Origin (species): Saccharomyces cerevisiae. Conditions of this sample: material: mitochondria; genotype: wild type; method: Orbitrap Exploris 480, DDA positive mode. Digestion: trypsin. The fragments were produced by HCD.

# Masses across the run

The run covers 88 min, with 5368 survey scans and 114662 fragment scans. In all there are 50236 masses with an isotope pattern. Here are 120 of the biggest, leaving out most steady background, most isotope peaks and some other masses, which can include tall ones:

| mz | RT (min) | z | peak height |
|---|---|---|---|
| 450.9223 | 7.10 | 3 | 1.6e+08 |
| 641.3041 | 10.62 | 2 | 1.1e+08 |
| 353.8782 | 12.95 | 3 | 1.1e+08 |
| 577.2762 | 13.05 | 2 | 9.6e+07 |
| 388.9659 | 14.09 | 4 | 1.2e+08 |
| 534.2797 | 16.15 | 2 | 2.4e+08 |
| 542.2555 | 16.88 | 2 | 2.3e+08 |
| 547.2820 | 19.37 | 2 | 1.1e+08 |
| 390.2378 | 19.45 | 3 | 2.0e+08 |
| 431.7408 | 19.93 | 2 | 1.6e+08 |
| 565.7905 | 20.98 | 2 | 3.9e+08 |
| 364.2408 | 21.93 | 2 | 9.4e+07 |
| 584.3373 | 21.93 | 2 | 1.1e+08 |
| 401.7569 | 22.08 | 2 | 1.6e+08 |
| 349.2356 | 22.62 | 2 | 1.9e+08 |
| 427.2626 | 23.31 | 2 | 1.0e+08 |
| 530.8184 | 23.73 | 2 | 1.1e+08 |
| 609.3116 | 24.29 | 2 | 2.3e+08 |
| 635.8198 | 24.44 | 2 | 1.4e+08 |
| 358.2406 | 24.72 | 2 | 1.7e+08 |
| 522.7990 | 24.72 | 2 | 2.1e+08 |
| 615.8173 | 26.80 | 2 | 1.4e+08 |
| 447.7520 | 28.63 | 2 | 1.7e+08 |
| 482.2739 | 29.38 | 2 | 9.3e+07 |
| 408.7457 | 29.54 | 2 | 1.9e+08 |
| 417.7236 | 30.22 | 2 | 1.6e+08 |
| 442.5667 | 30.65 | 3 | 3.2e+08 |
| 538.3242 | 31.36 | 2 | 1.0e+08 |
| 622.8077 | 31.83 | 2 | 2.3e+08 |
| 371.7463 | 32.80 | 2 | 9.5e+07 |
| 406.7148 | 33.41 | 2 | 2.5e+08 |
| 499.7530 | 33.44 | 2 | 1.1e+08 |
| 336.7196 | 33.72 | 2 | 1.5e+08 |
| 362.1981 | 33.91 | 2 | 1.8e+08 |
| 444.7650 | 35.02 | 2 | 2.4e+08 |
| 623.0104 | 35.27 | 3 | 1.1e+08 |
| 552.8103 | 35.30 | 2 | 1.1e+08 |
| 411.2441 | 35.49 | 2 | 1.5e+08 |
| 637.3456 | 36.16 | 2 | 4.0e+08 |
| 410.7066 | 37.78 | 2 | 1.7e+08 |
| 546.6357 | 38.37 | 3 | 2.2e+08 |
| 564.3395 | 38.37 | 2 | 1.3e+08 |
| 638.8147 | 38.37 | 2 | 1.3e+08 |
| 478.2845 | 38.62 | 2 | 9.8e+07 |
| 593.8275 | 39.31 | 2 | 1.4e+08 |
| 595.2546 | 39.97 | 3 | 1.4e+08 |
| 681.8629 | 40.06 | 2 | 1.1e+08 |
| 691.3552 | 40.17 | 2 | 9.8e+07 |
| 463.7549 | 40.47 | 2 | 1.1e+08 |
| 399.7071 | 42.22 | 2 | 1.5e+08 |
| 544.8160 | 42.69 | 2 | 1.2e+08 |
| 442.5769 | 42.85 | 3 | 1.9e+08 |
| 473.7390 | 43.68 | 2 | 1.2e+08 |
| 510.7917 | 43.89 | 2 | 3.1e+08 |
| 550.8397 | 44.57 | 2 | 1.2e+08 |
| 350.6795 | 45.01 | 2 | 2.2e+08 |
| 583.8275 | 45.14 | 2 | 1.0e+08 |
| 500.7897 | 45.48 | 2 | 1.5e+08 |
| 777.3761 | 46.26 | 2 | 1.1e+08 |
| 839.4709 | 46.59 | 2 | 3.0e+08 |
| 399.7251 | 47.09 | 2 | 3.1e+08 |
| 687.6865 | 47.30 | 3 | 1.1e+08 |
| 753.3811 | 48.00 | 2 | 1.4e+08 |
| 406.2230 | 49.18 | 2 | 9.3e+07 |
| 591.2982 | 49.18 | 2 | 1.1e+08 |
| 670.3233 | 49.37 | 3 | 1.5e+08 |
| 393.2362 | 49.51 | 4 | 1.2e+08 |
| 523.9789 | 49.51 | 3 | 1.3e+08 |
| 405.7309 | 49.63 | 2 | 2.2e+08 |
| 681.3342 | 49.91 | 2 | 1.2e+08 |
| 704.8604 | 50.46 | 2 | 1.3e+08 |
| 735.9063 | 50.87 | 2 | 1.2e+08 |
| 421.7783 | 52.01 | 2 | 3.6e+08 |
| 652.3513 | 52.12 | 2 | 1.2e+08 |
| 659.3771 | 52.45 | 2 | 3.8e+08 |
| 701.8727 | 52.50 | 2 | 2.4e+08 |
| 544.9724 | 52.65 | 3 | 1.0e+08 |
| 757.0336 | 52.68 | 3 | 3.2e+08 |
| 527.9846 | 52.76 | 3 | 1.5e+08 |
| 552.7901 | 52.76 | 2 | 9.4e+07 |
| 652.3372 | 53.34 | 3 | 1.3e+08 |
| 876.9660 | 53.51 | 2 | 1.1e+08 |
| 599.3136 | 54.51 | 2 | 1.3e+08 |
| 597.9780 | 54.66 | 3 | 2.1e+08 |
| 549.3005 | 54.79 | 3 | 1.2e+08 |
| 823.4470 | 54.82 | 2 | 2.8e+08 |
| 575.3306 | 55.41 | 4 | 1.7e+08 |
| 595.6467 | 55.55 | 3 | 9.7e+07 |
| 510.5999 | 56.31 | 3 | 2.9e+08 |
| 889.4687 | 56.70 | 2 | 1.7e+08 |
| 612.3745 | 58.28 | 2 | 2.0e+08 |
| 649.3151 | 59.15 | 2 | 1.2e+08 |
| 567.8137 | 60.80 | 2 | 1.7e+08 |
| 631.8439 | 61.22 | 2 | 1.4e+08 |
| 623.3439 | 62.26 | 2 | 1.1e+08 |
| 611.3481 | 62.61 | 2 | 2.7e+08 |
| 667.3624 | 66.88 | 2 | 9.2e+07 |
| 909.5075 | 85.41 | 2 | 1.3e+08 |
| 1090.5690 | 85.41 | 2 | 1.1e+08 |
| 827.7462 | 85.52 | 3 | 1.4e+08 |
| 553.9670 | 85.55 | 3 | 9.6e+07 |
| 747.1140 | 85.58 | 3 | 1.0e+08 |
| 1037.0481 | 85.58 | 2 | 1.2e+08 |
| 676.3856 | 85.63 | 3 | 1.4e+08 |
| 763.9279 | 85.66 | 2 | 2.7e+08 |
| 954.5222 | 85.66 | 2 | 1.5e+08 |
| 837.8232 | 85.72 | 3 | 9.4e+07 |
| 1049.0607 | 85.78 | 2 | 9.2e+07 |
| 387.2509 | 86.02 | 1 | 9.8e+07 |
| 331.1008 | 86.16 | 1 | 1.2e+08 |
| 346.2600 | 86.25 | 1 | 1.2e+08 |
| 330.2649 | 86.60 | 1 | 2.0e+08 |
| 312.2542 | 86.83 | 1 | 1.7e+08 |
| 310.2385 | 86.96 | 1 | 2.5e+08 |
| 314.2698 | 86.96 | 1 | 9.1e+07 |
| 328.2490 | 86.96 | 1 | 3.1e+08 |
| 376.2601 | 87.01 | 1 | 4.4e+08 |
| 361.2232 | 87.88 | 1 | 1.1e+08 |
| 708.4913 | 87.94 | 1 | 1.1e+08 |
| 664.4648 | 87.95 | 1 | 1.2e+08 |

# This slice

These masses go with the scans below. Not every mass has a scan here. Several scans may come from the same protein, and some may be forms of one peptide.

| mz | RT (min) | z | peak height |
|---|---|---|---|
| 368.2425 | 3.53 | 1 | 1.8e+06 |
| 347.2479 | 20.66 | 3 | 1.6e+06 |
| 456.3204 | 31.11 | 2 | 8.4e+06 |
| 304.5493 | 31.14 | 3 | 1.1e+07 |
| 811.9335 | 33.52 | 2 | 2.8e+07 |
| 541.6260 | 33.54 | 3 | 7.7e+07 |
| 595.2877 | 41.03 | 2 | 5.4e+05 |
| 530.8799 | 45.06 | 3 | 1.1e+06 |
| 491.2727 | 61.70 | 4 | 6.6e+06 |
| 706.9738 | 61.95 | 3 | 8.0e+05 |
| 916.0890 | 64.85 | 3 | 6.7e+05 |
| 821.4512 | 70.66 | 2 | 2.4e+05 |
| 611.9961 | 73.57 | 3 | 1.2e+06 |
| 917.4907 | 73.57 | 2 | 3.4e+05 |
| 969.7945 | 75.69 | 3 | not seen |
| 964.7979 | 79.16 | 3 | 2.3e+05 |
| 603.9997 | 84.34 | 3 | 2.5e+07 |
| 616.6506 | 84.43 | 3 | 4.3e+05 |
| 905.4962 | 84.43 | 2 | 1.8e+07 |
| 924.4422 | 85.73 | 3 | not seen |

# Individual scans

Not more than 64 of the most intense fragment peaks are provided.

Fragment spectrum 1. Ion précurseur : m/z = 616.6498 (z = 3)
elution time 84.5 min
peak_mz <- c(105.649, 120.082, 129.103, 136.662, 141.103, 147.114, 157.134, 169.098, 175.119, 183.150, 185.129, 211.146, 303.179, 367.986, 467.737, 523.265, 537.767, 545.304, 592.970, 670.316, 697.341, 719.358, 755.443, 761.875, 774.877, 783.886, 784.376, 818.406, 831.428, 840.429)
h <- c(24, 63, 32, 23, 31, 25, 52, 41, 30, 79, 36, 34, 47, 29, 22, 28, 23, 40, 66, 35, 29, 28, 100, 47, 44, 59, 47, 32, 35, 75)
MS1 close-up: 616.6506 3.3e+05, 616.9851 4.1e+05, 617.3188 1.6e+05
Putative IDs:
#1 APIEVLAETMPILEQR plus a calcium ion in place of two protons (+37.947 Da), site not determined (0.40)
Peak labels: 755.443 (y6); 183.150 (int. PI-CO); 840.429 (y14++); 592.970 (y15+++); 783.886 (y13++); 157.134 (int. LA-CO); 303.179 (y2); 774.877 (y13-H2O++); 169.098 (b2); 545.304 (y4); 185.129 (int. LA); 831.428 (y14-H2O++); 211.146 (int. PI); 141.103 (a2); 175.119 (y1); 719.358 (y12++)

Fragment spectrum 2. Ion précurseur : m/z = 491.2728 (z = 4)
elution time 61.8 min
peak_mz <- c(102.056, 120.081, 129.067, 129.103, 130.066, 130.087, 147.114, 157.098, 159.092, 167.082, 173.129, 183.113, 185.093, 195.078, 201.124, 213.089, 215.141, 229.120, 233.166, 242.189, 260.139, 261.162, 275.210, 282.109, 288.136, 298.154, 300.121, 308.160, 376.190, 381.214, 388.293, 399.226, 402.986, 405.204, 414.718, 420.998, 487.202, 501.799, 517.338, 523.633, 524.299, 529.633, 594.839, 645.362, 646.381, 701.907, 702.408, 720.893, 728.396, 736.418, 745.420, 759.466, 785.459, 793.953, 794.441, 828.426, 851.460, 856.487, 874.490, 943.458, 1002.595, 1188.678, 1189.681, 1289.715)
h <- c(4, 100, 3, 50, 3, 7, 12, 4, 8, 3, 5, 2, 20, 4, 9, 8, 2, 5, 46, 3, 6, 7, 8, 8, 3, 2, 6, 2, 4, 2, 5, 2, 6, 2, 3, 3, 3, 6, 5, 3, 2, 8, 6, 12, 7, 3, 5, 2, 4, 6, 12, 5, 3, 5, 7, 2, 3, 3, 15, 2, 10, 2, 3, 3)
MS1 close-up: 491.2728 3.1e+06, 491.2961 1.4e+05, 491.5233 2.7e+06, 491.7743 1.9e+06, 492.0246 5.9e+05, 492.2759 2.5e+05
Putative IDs:
#1 FIDPSLTWKDIEELKK (0.99)
Peak labels: 120.081 (F immonium); 129.103 (y1-H2O); 233.166 (a2); 185.093 (int. PS); 874.490 (y7); 645.362 (y10++); 147.114 (y1); 745.420 (y12++); 1002.595 (y8); 201.124 (int. SL); 282.109 (int. DPS-H2O); 159.092 (W immonium); 529.633 (y13+++); 275.210 (y2); 213.089 (int. DP); 646.381 (y5); 130.087 (y1-NH3); 261.162 (b2); 260.139 (int. TW-CO); 300.121 (int. DPS); 501.799 (y8++); 736.418 (y12-H2O++); 594.839 (y9++); 173.129 (int. SL-CO); 517.338 (y4); 793.953 (y13++); 702.408 (y11++ iso1); 388.293 (y3); 759.466 (y6); 229.120 (int. ID); 376.190 (b3); 102.056 (E immonium); 157.098 (int. PS-CO); 242.189 (int. LK); 851.460 (y14++); 856.487 (y7-H2O); 288.136 (int. TW); 701.907 (y11++); 167.082 (int. PS-H2O); 1289.715 (y10); 183.113 (int. SL-H2O); 399.226 (int. PSLT); 215.141 (int. LT); 1188.678 (y9)

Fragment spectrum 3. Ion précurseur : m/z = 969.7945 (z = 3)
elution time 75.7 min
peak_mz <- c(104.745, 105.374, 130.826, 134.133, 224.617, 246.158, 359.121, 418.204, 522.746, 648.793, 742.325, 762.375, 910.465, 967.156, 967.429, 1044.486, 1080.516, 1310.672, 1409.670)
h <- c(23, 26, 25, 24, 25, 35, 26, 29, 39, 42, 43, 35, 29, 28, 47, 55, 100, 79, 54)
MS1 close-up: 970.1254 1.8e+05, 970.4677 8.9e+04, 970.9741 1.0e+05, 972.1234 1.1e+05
Putative IDs:
#1 M(+15.99)HQLSEPQIM(+15.99)SIASELSTMTIEGDAR (0.55)
Peak labels: 1080.516 (b9); 1409.670 (y13); 967.429 (b8); 742.325 (b6); 648.793 (b11-H2O++); 246.158 (y2); 418.204 (y4)

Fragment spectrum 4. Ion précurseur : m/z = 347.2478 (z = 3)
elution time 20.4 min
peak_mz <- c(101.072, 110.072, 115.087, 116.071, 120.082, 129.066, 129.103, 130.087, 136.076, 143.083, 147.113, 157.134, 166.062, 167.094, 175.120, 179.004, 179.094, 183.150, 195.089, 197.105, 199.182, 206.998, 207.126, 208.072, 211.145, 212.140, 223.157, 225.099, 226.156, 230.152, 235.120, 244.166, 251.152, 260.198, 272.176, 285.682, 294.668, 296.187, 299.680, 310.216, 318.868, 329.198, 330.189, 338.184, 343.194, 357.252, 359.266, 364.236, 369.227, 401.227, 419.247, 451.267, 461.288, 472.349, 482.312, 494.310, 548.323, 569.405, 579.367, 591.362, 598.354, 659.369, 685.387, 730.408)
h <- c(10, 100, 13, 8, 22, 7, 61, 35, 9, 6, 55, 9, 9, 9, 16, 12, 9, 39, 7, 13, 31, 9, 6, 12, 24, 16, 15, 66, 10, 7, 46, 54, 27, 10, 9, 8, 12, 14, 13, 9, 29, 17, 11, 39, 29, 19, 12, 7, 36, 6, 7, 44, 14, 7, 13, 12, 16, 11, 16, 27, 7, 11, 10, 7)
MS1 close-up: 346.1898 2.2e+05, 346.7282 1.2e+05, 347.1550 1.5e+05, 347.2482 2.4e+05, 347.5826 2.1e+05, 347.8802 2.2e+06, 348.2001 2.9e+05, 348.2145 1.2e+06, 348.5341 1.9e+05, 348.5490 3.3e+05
Putative IDs:
#1 KTKLPIVIK (0.90)
Peak labels: 129.103 (y1-H2O); 147.113 (y1); 130.087 (y1-NH3); 212.140 (b2-H2O); 359.266 (y3); 569.405 (y5); 260.198 (y2); 230.152 (b2); 472.349 (y4)
Further peaks fit a co-eluting peptide: SHLIPHLPK, 3+, precursor 347.88. Ions: 225.099 (b2); 244.166 (y2); 338.184 (b3); 357.252 (y3); 451.267 (b4); 494.310 (y4); 548.323 (b5); 591.362 (y5)

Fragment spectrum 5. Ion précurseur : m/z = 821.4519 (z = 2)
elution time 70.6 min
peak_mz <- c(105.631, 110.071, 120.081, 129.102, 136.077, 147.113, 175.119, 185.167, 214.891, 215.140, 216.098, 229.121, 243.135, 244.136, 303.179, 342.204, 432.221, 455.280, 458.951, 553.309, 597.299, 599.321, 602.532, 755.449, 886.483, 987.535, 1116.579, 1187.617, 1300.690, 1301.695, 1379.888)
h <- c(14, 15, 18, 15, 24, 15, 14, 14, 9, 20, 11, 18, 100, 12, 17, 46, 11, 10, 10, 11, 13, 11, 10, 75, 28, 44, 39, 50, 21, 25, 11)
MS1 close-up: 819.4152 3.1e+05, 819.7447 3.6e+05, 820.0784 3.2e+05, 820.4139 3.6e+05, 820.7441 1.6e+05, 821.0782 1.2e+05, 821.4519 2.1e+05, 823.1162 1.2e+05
Putative IDs:
#1 IEVLAETMPILEQR (0.99)
Peak labels: 243.135 (b2); 755.449 (y6); 1187.617 (y10); 342.204 (b3); 987.535 (y8); 1116.579 (y9); 886.483 (y7); 1301.695 (y11 iso1); 1300.690 (y11); 215.140 (a2); 229.121 (int. EV); 303.179 (y2); 175.119 (y1); 432.221 (y3)

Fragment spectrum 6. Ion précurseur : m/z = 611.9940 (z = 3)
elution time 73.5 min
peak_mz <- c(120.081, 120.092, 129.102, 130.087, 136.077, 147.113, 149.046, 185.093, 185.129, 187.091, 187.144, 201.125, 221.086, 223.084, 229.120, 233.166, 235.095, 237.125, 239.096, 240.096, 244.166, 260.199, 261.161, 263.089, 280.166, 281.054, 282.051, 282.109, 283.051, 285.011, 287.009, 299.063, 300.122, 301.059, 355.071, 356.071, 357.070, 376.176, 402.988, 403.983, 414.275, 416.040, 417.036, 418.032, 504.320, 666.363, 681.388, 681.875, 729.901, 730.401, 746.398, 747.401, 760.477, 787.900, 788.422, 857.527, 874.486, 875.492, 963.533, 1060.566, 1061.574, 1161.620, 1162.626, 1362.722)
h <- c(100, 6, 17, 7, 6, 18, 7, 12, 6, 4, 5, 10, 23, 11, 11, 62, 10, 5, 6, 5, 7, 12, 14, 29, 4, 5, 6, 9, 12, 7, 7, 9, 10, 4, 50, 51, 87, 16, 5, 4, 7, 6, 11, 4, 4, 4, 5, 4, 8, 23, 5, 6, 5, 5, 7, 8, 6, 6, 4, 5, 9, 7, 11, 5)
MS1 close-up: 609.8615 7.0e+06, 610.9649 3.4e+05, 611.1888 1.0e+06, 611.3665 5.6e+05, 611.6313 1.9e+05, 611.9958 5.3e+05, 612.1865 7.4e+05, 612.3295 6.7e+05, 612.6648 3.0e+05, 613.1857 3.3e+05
Against scan 2, the neutral mass is about 128.10 Da lighter. Shared peaks include scan 2's b2 and y1. Shifted by that mass: scan 2's y3 to 260.199 (y2 here), y7 to 746.398 (y6 here), y8 to 874.486 (y7 here), y9 to 1060.566 (y8 here), y10 to 1161.620 (y9 here).
Putative IDs:
#1 FIDPSLTWKDIEELK (0.99)
Peak labels: 120.081 (F immonium); 233.166 (a2); 147.113 (y1); 129.102 (y1-H2O); 261.161 (b2); 260.199 (y2); 300.122 (int. DPS); 282.109 (int. DPS-H2O); 729.901 (y12++); 1161.620 (y9); 130.087 (y1-NH3); 874.486 (y7); 746.398 (y6); 787.900 (b13++); 1060.566 (y8)

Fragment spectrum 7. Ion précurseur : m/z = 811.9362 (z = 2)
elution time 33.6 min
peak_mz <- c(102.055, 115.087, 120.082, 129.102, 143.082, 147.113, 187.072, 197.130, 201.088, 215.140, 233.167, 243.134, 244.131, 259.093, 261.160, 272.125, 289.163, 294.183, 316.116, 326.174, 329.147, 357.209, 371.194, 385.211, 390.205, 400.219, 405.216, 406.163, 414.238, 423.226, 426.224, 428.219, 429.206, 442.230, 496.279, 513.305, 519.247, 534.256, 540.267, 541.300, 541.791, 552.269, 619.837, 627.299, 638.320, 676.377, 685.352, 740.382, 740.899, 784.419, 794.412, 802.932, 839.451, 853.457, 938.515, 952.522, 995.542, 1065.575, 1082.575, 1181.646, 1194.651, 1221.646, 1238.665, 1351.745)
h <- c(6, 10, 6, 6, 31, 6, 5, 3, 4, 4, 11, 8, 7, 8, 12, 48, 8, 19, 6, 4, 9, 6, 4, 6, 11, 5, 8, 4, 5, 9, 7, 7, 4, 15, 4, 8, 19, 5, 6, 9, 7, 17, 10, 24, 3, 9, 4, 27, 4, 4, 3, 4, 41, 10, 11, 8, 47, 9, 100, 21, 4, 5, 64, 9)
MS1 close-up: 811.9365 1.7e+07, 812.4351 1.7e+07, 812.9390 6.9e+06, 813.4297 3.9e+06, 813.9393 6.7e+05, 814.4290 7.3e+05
Putative IDs:
#1 AAEIGVSGVVLSNHGGR (0.99)
Peak labels: 1082.575 (y11); 1238.665 (y13); 272.125 (b3); 995.542 (y10); 839.451 (y8); 143.082 (b2); 740.382 (y7); 627.299 (y6); 1181.646 (y12); 442.230 (b5); 938.515 (y9); 115.087 (a2); 619.837 (y13++); 541.300 (b6); 676.377 (y14++); 1351.745 (y14); 243.134 (int. EI); 289.163 (y3); 513.305 (a6); 541.791 (y11++); 244.131 (a3); 426.224 (y4); 385.211 (b4); 540.267 (y5); 102.055 (E immonium); 414.238 (a5); 1221.646 (y13-NH3); 215.140 (int. EI-CO); 802.932 (p-H2O++); 784.419 (b9); 685.352 (b8); 201.088 (int. AE); 740.899 (y15++); 371.194 (int. AEIG)
Further peaks fit a co-eluting peptide: GEELEIVGHNSTPLK, 2+, precursor 811.93. Ions: 147.113 (y1); 187.072 (b2); 316.116 (b3); 853.457 (y8); 952.522 (y9); 1194.651 (y11)

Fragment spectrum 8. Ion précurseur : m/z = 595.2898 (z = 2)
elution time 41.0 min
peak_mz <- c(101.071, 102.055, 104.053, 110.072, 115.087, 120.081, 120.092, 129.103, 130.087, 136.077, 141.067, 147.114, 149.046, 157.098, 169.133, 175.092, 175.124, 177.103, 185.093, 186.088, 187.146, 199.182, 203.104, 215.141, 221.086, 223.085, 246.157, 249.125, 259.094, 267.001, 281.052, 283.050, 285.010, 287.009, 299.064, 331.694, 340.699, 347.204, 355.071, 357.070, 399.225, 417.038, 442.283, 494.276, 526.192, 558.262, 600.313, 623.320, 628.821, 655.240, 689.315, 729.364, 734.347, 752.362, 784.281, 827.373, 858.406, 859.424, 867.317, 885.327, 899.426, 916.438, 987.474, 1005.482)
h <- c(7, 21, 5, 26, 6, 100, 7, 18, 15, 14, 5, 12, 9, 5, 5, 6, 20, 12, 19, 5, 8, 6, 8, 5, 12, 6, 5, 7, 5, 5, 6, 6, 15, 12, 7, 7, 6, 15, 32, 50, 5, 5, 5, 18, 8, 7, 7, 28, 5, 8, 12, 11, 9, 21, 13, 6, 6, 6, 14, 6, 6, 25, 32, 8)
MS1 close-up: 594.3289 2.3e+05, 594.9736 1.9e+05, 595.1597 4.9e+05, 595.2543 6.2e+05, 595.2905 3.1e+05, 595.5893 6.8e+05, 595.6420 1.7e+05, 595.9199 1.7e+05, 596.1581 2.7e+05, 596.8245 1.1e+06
Putative IDs:
#1 TTAGGLMGYYR (0.99)
Peak labels: 987.474 (y9); 916.438 (y8); 185.093 (b2-H2O); 136.077 (Y immonium); 689.315 (b8); 203.104 (b2); 558.262 (y4); 899.426 (y8-NH3); 859.424 (y7); 104.053 (M immonium)

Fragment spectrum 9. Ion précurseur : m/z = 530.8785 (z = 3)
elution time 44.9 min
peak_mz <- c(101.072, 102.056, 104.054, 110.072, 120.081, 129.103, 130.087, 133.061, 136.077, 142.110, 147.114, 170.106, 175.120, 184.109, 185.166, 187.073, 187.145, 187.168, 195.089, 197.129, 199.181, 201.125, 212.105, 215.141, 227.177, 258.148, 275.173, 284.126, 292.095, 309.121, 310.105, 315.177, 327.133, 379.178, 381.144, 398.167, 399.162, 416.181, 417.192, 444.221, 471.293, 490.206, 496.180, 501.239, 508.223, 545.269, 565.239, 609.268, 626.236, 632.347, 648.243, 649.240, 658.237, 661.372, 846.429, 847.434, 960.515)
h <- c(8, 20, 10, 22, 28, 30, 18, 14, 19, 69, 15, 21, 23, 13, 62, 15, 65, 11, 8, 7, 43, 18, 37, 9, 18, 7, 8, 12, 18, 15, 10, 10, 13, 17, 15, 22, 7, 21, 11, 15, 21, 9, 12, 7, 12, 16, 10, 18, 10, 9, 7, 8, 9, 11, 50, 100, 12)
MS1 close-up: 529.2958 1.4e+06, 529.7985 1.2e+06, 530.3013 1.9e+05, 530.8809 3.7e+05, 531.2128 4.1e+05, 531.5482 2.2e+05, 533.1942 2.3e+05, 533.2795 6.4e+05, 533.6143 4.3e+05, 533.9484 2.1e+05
Putative IDs: none found

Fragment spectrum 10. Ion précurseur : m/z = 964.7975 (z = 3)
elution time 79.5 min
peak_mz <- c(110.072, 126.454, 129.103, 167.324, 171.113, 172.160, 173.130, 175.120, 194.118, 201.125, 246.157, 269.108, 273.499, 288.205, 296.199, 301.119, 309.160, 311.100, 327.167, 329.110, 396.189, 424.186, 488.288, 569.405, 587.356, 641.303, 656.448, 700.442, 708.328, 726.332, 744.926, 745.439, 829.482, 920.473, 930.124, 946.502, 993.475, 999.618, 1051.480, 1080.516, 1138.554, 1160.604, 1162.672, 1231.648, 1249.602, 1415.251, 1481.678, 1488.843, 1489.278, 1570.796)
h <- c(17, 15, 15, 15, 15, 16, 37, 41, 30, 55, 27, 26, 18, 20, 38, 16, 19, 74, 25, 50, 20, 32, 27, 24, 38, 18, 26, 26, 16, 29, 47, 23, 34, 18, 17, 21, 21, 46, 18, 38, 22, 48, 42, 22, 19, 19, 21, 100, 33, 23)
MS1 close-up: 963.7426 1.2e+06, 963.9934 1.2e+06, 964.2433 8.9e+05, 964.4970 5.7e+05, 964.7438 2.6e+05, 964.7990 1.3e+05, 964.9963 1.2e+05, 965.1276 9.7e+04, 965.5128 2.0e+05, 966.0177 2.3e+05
Putative IDs:
#1 MHQLSEPQIM(+15.99)SIASELSTMTIEGDAR isolated at M+1 (0.60)
Peak labels: 175.120 (y1); 1080.516 (y10); 726.332 (b6); 246.157 (y2); 269.108 (b2); 993.475 (y9); 110.072 (H immonium); 708.328 (b6-H2O)

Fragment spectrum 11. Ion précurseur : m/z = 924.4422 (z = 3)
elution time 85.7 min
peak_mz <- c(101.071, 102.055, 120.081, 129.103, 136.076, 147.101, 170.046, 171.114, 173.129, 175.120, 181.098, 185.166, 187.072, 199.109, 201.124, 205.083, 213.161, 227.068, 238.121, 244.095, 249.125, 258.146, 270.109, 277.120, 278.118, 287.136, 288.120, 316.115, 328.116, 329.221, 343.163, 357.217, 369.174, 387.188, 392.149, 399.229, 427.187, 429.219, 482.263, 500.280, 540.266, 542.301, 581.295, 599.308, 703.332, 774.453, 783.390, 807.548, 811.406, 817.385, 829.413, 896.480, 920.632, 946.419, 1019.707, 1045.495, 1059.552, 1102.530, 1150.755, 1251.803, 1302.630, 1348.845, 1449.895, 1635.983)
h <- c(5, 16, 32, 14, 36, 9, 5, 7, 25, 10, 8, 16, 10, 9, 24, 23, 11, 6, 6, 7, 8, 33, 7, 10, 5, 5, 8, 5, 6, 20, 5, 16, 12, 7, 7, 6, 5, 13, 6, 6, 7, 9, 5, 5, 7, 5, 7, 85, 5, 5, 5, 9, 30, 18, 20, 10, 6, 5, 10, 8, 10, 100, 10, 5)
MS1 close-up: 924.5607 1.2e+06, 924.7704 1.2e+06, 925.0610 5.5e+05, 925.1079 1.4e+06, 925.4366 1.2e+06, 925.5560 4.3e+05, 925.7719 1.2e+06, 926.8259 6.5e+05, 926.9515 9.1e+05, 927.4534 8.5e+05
Putative IDs:
#1 TVGVPNDVLYNEVYEGPTLTEFEDA (0.60)
Peak labels: 136.076 (Y immonium); 258.146 (b3); 120.081 (F immonium); 173.129 (a2); 201.124 (b2); 205.083 (y2); 329.221 (a4); 357.217 (b4); 102.055 (E immonium); 187.072 (y2-H2O); 343.163 (int. NEV); 316.115 (y3-H2O)

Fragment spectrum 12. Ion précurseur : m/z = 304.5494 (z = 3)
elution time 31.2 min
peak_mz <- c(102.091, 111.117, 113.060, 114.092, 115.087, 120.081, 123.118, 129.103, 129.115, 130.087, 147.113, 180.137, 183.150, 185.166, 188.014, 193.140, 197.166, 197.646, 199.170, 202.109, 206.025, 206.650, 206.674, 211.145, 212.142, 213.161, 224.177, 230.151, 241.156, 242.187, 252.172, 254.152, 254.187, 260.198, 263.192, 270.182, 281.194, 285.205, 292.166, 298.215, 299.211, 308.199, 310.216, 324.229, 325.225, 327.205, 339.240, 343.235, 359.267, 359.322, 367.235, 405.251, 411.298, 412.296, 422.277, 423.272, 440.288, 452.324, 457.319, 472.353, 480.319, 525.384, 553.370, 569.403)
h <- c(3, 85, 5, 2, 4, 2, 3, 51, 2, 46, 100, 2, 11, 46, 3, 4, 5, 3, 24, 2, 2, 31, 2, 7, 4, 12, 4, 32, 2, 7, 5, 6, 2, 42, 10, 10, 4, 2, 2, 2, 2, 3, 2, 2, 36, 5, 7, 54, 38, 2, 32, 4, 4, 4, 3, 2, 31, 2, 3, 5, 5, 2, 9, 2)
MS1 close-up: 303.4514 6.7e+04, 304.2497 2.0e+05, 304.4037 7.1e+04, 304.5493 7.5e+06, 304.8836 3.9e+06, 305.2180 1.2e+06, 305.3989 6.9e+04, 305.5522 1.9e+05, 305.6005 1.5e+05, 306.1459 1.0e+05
Against scan 4, the neutral mass is about 128.10 Da lighter. Shared peaks include scan 4's y1, y2, y3, y4 and y5.
Putative IDs:
#1 TKLPIVIK (0.99)
Peak labels: 147.113 (y1); 343.235 (b3); 129.103 (y1-H2O); 130.087 (y1-NH3); 185.166 (int. IV-CO); 260.198 (y2); 359.267 (y3); 325.225 (b3-H2O); 230.151 (b2); 440.288 (b4); 213.161 (int. IV); 183.150 (int. LP-CO); 553.370 (b5); 242.187 (y2-H2O); 339.240 (int. KLP); 211.145 (int. LP); 472.353 (y4); 412.296 (a4); 212.142 (b2-H2O); 422.277 (b4-H2O); 452.324 (int. KLPI); 569.403 (y5); 180.137 (y3++); 310.216 (int. PIV); 324.229 (int. LPI); 285.205 (y5++)

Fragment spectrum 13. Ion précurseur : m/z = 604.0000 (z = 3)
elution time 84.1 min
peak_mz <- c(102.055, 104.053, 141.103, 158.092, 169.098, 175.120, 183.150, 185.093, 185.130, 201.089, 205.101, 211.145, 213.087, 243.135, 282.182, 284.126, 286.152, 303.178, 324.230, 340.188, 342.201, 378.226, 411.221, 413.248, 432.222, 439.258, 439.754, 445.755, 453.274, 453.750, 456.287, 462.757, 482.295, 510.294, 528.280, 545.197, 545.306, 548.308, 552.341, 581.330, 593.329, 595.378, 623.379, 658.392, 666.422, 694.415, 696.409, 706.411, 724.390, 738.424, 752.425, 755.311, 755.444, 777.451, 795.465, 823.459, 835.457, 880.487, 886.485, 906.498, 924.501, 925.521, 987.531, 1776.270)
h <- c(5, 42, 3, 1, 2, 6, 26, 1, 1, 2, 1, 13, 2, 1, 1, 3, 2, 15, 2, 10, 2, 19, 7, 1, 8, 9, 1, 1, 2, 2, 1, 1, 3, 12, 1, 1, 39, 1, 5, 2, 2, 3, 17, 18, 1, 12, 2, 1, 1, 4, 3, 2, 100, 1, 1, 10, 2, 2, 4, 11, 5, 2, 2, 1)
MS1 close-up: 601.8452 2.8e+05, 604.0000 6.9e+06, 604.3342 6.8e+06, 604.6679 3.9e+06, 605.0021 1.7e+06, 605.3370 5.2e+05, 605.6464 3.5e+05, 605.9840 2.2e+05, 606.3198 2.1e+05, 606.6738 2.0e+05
Compared with scan 5, the neutral mass is about 168.09 Da heavier. The peaks in common include scan 5's y1, y2, y3, y6, y7 and y8. Moved by the same mass: that scan's b2 to 411.221 (b4 here), b3 to 510.294 (b5 here).
Putative IDs:
#1 APIEVLAETMPILEQR (0.99)
Peak labels: 755.444 (y6); 104.053 (M immonium); 545.306 (y4); 183.150 (int. PI-CO); 378.226 (y6++); 658.392 (y5); 623.379 (b6); 303.178 (y2); 211.145 (int. PI); 694.415 (b7); 510.294 (b5); 906.498 (b9-H2O); 823.459 (b8); 340.188 (int. PIE); 439.258 (int. PIEV); 432.222 (y3); 411.221 (b4); 175.120 (y1); 102.055 (E immonium); 924.501 (b9); 552.341 (int. PIEVL); 886.485 (y7); 738.424 (y6-NH3); 482.295 (a5); 141.103 (a2); 201.089 (int. AE); 453.274 (int. PILE); 169.098 (b2); 286.152 (y2-NH3); 987.531 (y8); 342.201 (int. IEV); 581.330 (int. PILEQ); 324.230 (int. PIL); 528.280 (y4-NH3); 795.465 (a8); 243.135 (int. IE); 282.182 (b3); 666.422 (a7); 158.092 (y1-NH3); 185.130 (int. LA)

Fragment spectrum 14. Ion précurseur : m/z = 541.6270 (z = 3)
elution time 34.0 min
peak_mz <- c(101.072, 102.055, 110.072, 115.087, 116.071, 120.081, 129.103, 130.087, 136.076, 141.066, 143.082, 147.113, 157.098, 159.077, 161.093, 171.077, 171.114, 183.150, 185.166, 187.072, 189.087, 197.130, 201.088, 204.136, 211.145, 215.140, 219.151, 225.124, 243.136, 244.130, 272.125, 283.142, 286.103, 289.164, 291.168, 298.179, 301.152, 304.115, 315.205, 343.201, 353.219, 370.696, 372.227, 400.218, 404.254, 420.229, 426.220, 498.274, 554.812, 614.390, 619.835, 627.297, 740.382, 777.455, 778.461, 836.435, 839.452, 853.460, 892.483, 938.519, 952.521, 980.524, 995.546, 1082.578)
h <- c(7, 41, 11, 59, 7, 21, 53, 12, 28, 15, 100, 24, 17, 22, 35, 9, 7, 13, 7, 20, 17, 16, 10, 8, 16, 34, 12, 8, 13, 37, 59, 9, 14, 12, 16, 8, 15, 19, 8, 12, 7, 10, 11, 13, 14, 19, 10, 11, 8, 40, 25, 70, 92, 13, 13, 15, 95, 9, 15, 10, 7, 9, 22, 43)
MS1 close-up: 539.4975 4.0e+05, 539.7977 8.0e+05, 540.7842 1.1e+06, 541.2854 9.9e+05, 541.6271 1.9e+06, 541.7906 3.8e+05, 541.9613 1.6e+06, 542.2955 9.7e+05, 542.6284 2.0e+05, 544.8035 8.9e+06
The same neutral mass as scan 7, in a different charge state and at about the same time. Shared peaks include that scan's y4, y6, y7, y8, y9, y10, y11 and y13++.
Putative IDs:
#1 AAEIGVSGVVLSNHGGR (0.99)
Peak labels: 143.082 (b2); 839.452 (y8); 740.382 (y7); 627.297 (y6); 115.087 (a2); 272.125 (b3); 129.103 (int. GV-CO); 1082.578 (y11); 102.055 (E immonium); 244.130 (a3); 215.140 (int. EI-CO); 619.835 (y13++); 995.546 (y10); 420.229 (y8++); 157.098 (int. GV); 301.152 (int. GVSG); 243.136 (int. EI); 289.164 (y3); 343.201 (int. VSGV); 498.274 (y10++); 110.072 (H immonium); 426.220 (y4); 201.088 (int. AE); 938.519 (y9); 370.696 (y7++); 225.124 (int. EI-H2O); 171.114 (int. IG)
Further peaks fit a co-eluting peptide: TSDYPLIGSK, 2+, precursor 540.79. Ions: 147.113 (y1); 189.087 (b2); 291.168 (y3); 304.115 (b3); 404.254 (y4); 614.390 (y6); 777.455 (y7); 892.483 (y8)

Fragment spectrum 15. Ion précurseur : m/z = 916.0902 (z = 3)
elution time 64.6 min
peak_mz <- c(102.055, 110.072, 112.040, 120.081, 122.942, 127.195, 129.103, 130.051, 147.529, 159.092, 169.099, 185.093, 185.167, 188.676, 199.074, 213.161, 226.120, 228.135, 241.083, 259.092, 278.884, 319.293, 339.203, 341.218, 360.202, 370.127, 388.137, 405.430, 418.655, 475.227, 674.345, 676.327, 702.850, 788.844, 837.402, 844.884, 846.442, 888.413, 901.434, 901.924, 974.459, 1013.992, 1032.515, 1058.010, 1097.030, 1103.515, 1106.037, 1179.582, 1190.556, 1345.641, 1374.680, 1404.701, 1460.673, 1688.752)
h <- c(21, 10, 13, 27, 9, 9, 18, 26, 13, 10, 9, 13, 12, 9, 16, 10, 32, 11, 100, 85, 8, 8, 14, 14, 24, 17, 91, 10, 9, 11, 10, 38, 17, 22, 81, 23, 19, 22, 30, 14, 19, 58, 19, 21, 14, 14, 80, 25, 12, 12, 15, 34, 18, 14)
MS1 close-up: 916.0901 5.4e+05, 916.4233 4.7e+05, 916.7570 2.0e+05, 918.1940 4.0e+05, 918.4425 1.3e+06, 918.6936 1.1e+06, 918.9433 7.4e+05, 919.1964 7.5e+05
Putative IDs:
#1 EEEPENNTVIEGVKEESQPDENTK isolated at M+2 (0.55)
Peak labels: 241.083 (b2-H2O); 388.137 (b3); 259.092 (b2); 901.434 (y16++); 102.055 (a1); 1460.673 (y13); 129.103 (y1-H2O); 370.127 (b3-H2O)

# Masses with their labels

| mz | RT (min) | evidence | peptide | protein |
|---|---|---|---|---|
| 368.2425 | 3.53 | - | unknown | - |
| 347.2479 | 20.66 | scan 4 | KTKLPIVIK | CYB2 |
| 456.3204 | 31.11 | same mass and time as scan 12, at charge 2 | TKLPIVIK | CYB2 |
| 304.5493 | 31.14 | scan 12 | TKLPIVIK | CYB2 |
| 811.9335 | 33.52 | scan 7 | AAEIGVSGVVLSNHGGR | CYB2 |
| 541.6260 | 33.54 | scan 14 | AAEIGVSGVVLSNHGGR | CYB2 |
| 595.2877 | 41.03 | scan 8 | TTAGGLMGYYR | YJR085C |
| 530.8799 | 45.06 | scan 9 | unknown | - |
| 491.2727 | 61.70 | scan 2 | FIDPSLTWKDIEELKK | CYB2 |
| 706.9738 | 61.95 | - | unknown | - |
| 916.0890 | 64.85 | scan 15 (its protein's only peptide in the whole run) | EEEPENNTVIEGVKEESQPDENTK isolated at M+2 (uncertain) | SWI3, if the peptide is right (rests on one peptide) |
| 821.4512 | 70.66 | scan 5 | IEVLAETMPILEQR | CYB2 |
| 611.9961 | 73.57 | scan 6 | FIDPSLTWKDIEELK | CYB2 |
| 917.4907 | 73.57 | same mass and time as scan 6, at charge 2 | FIDPSLTWKDIEELK | CYB2 |
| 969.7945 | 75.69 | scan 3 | M(+15.99)HQLSEPQIM(+15.99)SIASELSTMTIEGDAR (uncertain) | SWS2, if the peptide is right |
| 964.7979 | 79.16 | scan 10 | MHQLSEPQIM(+15.99)SIASELSTMTIEGDAR isolated at M+1 (uncertain) | SWS2, if the peptide is right |
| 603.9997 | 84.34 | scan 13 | APIEVLAETMPILEQR | CYB2 |
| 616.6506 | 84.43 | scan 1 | APIEVLAETMPILEQR with a calcium ion in place of two protons (+37.947 Da) (unlocalised) (only a guess) | CYB2, if the peptide is right |
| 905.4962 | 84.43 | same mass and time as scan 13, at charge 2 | APIEVLAETMPILEQR | CYB2 |
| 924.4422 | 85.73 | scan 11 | TVGVPNDVLYNEVYEGPTLTEFEDA (uncertain) | CYB2, if the peptide is right |

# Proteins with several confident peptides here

- Scans 2, 4, 5, 6, 7, 12, 13 and 14: 7 peptides of L-lactate dehydrogenase (cytochrome) (CYB2, P00175). These scans cover residues 405-429, 440-456 and 463-478 of its 591 residues. Scans 1 and 11 may belong here too.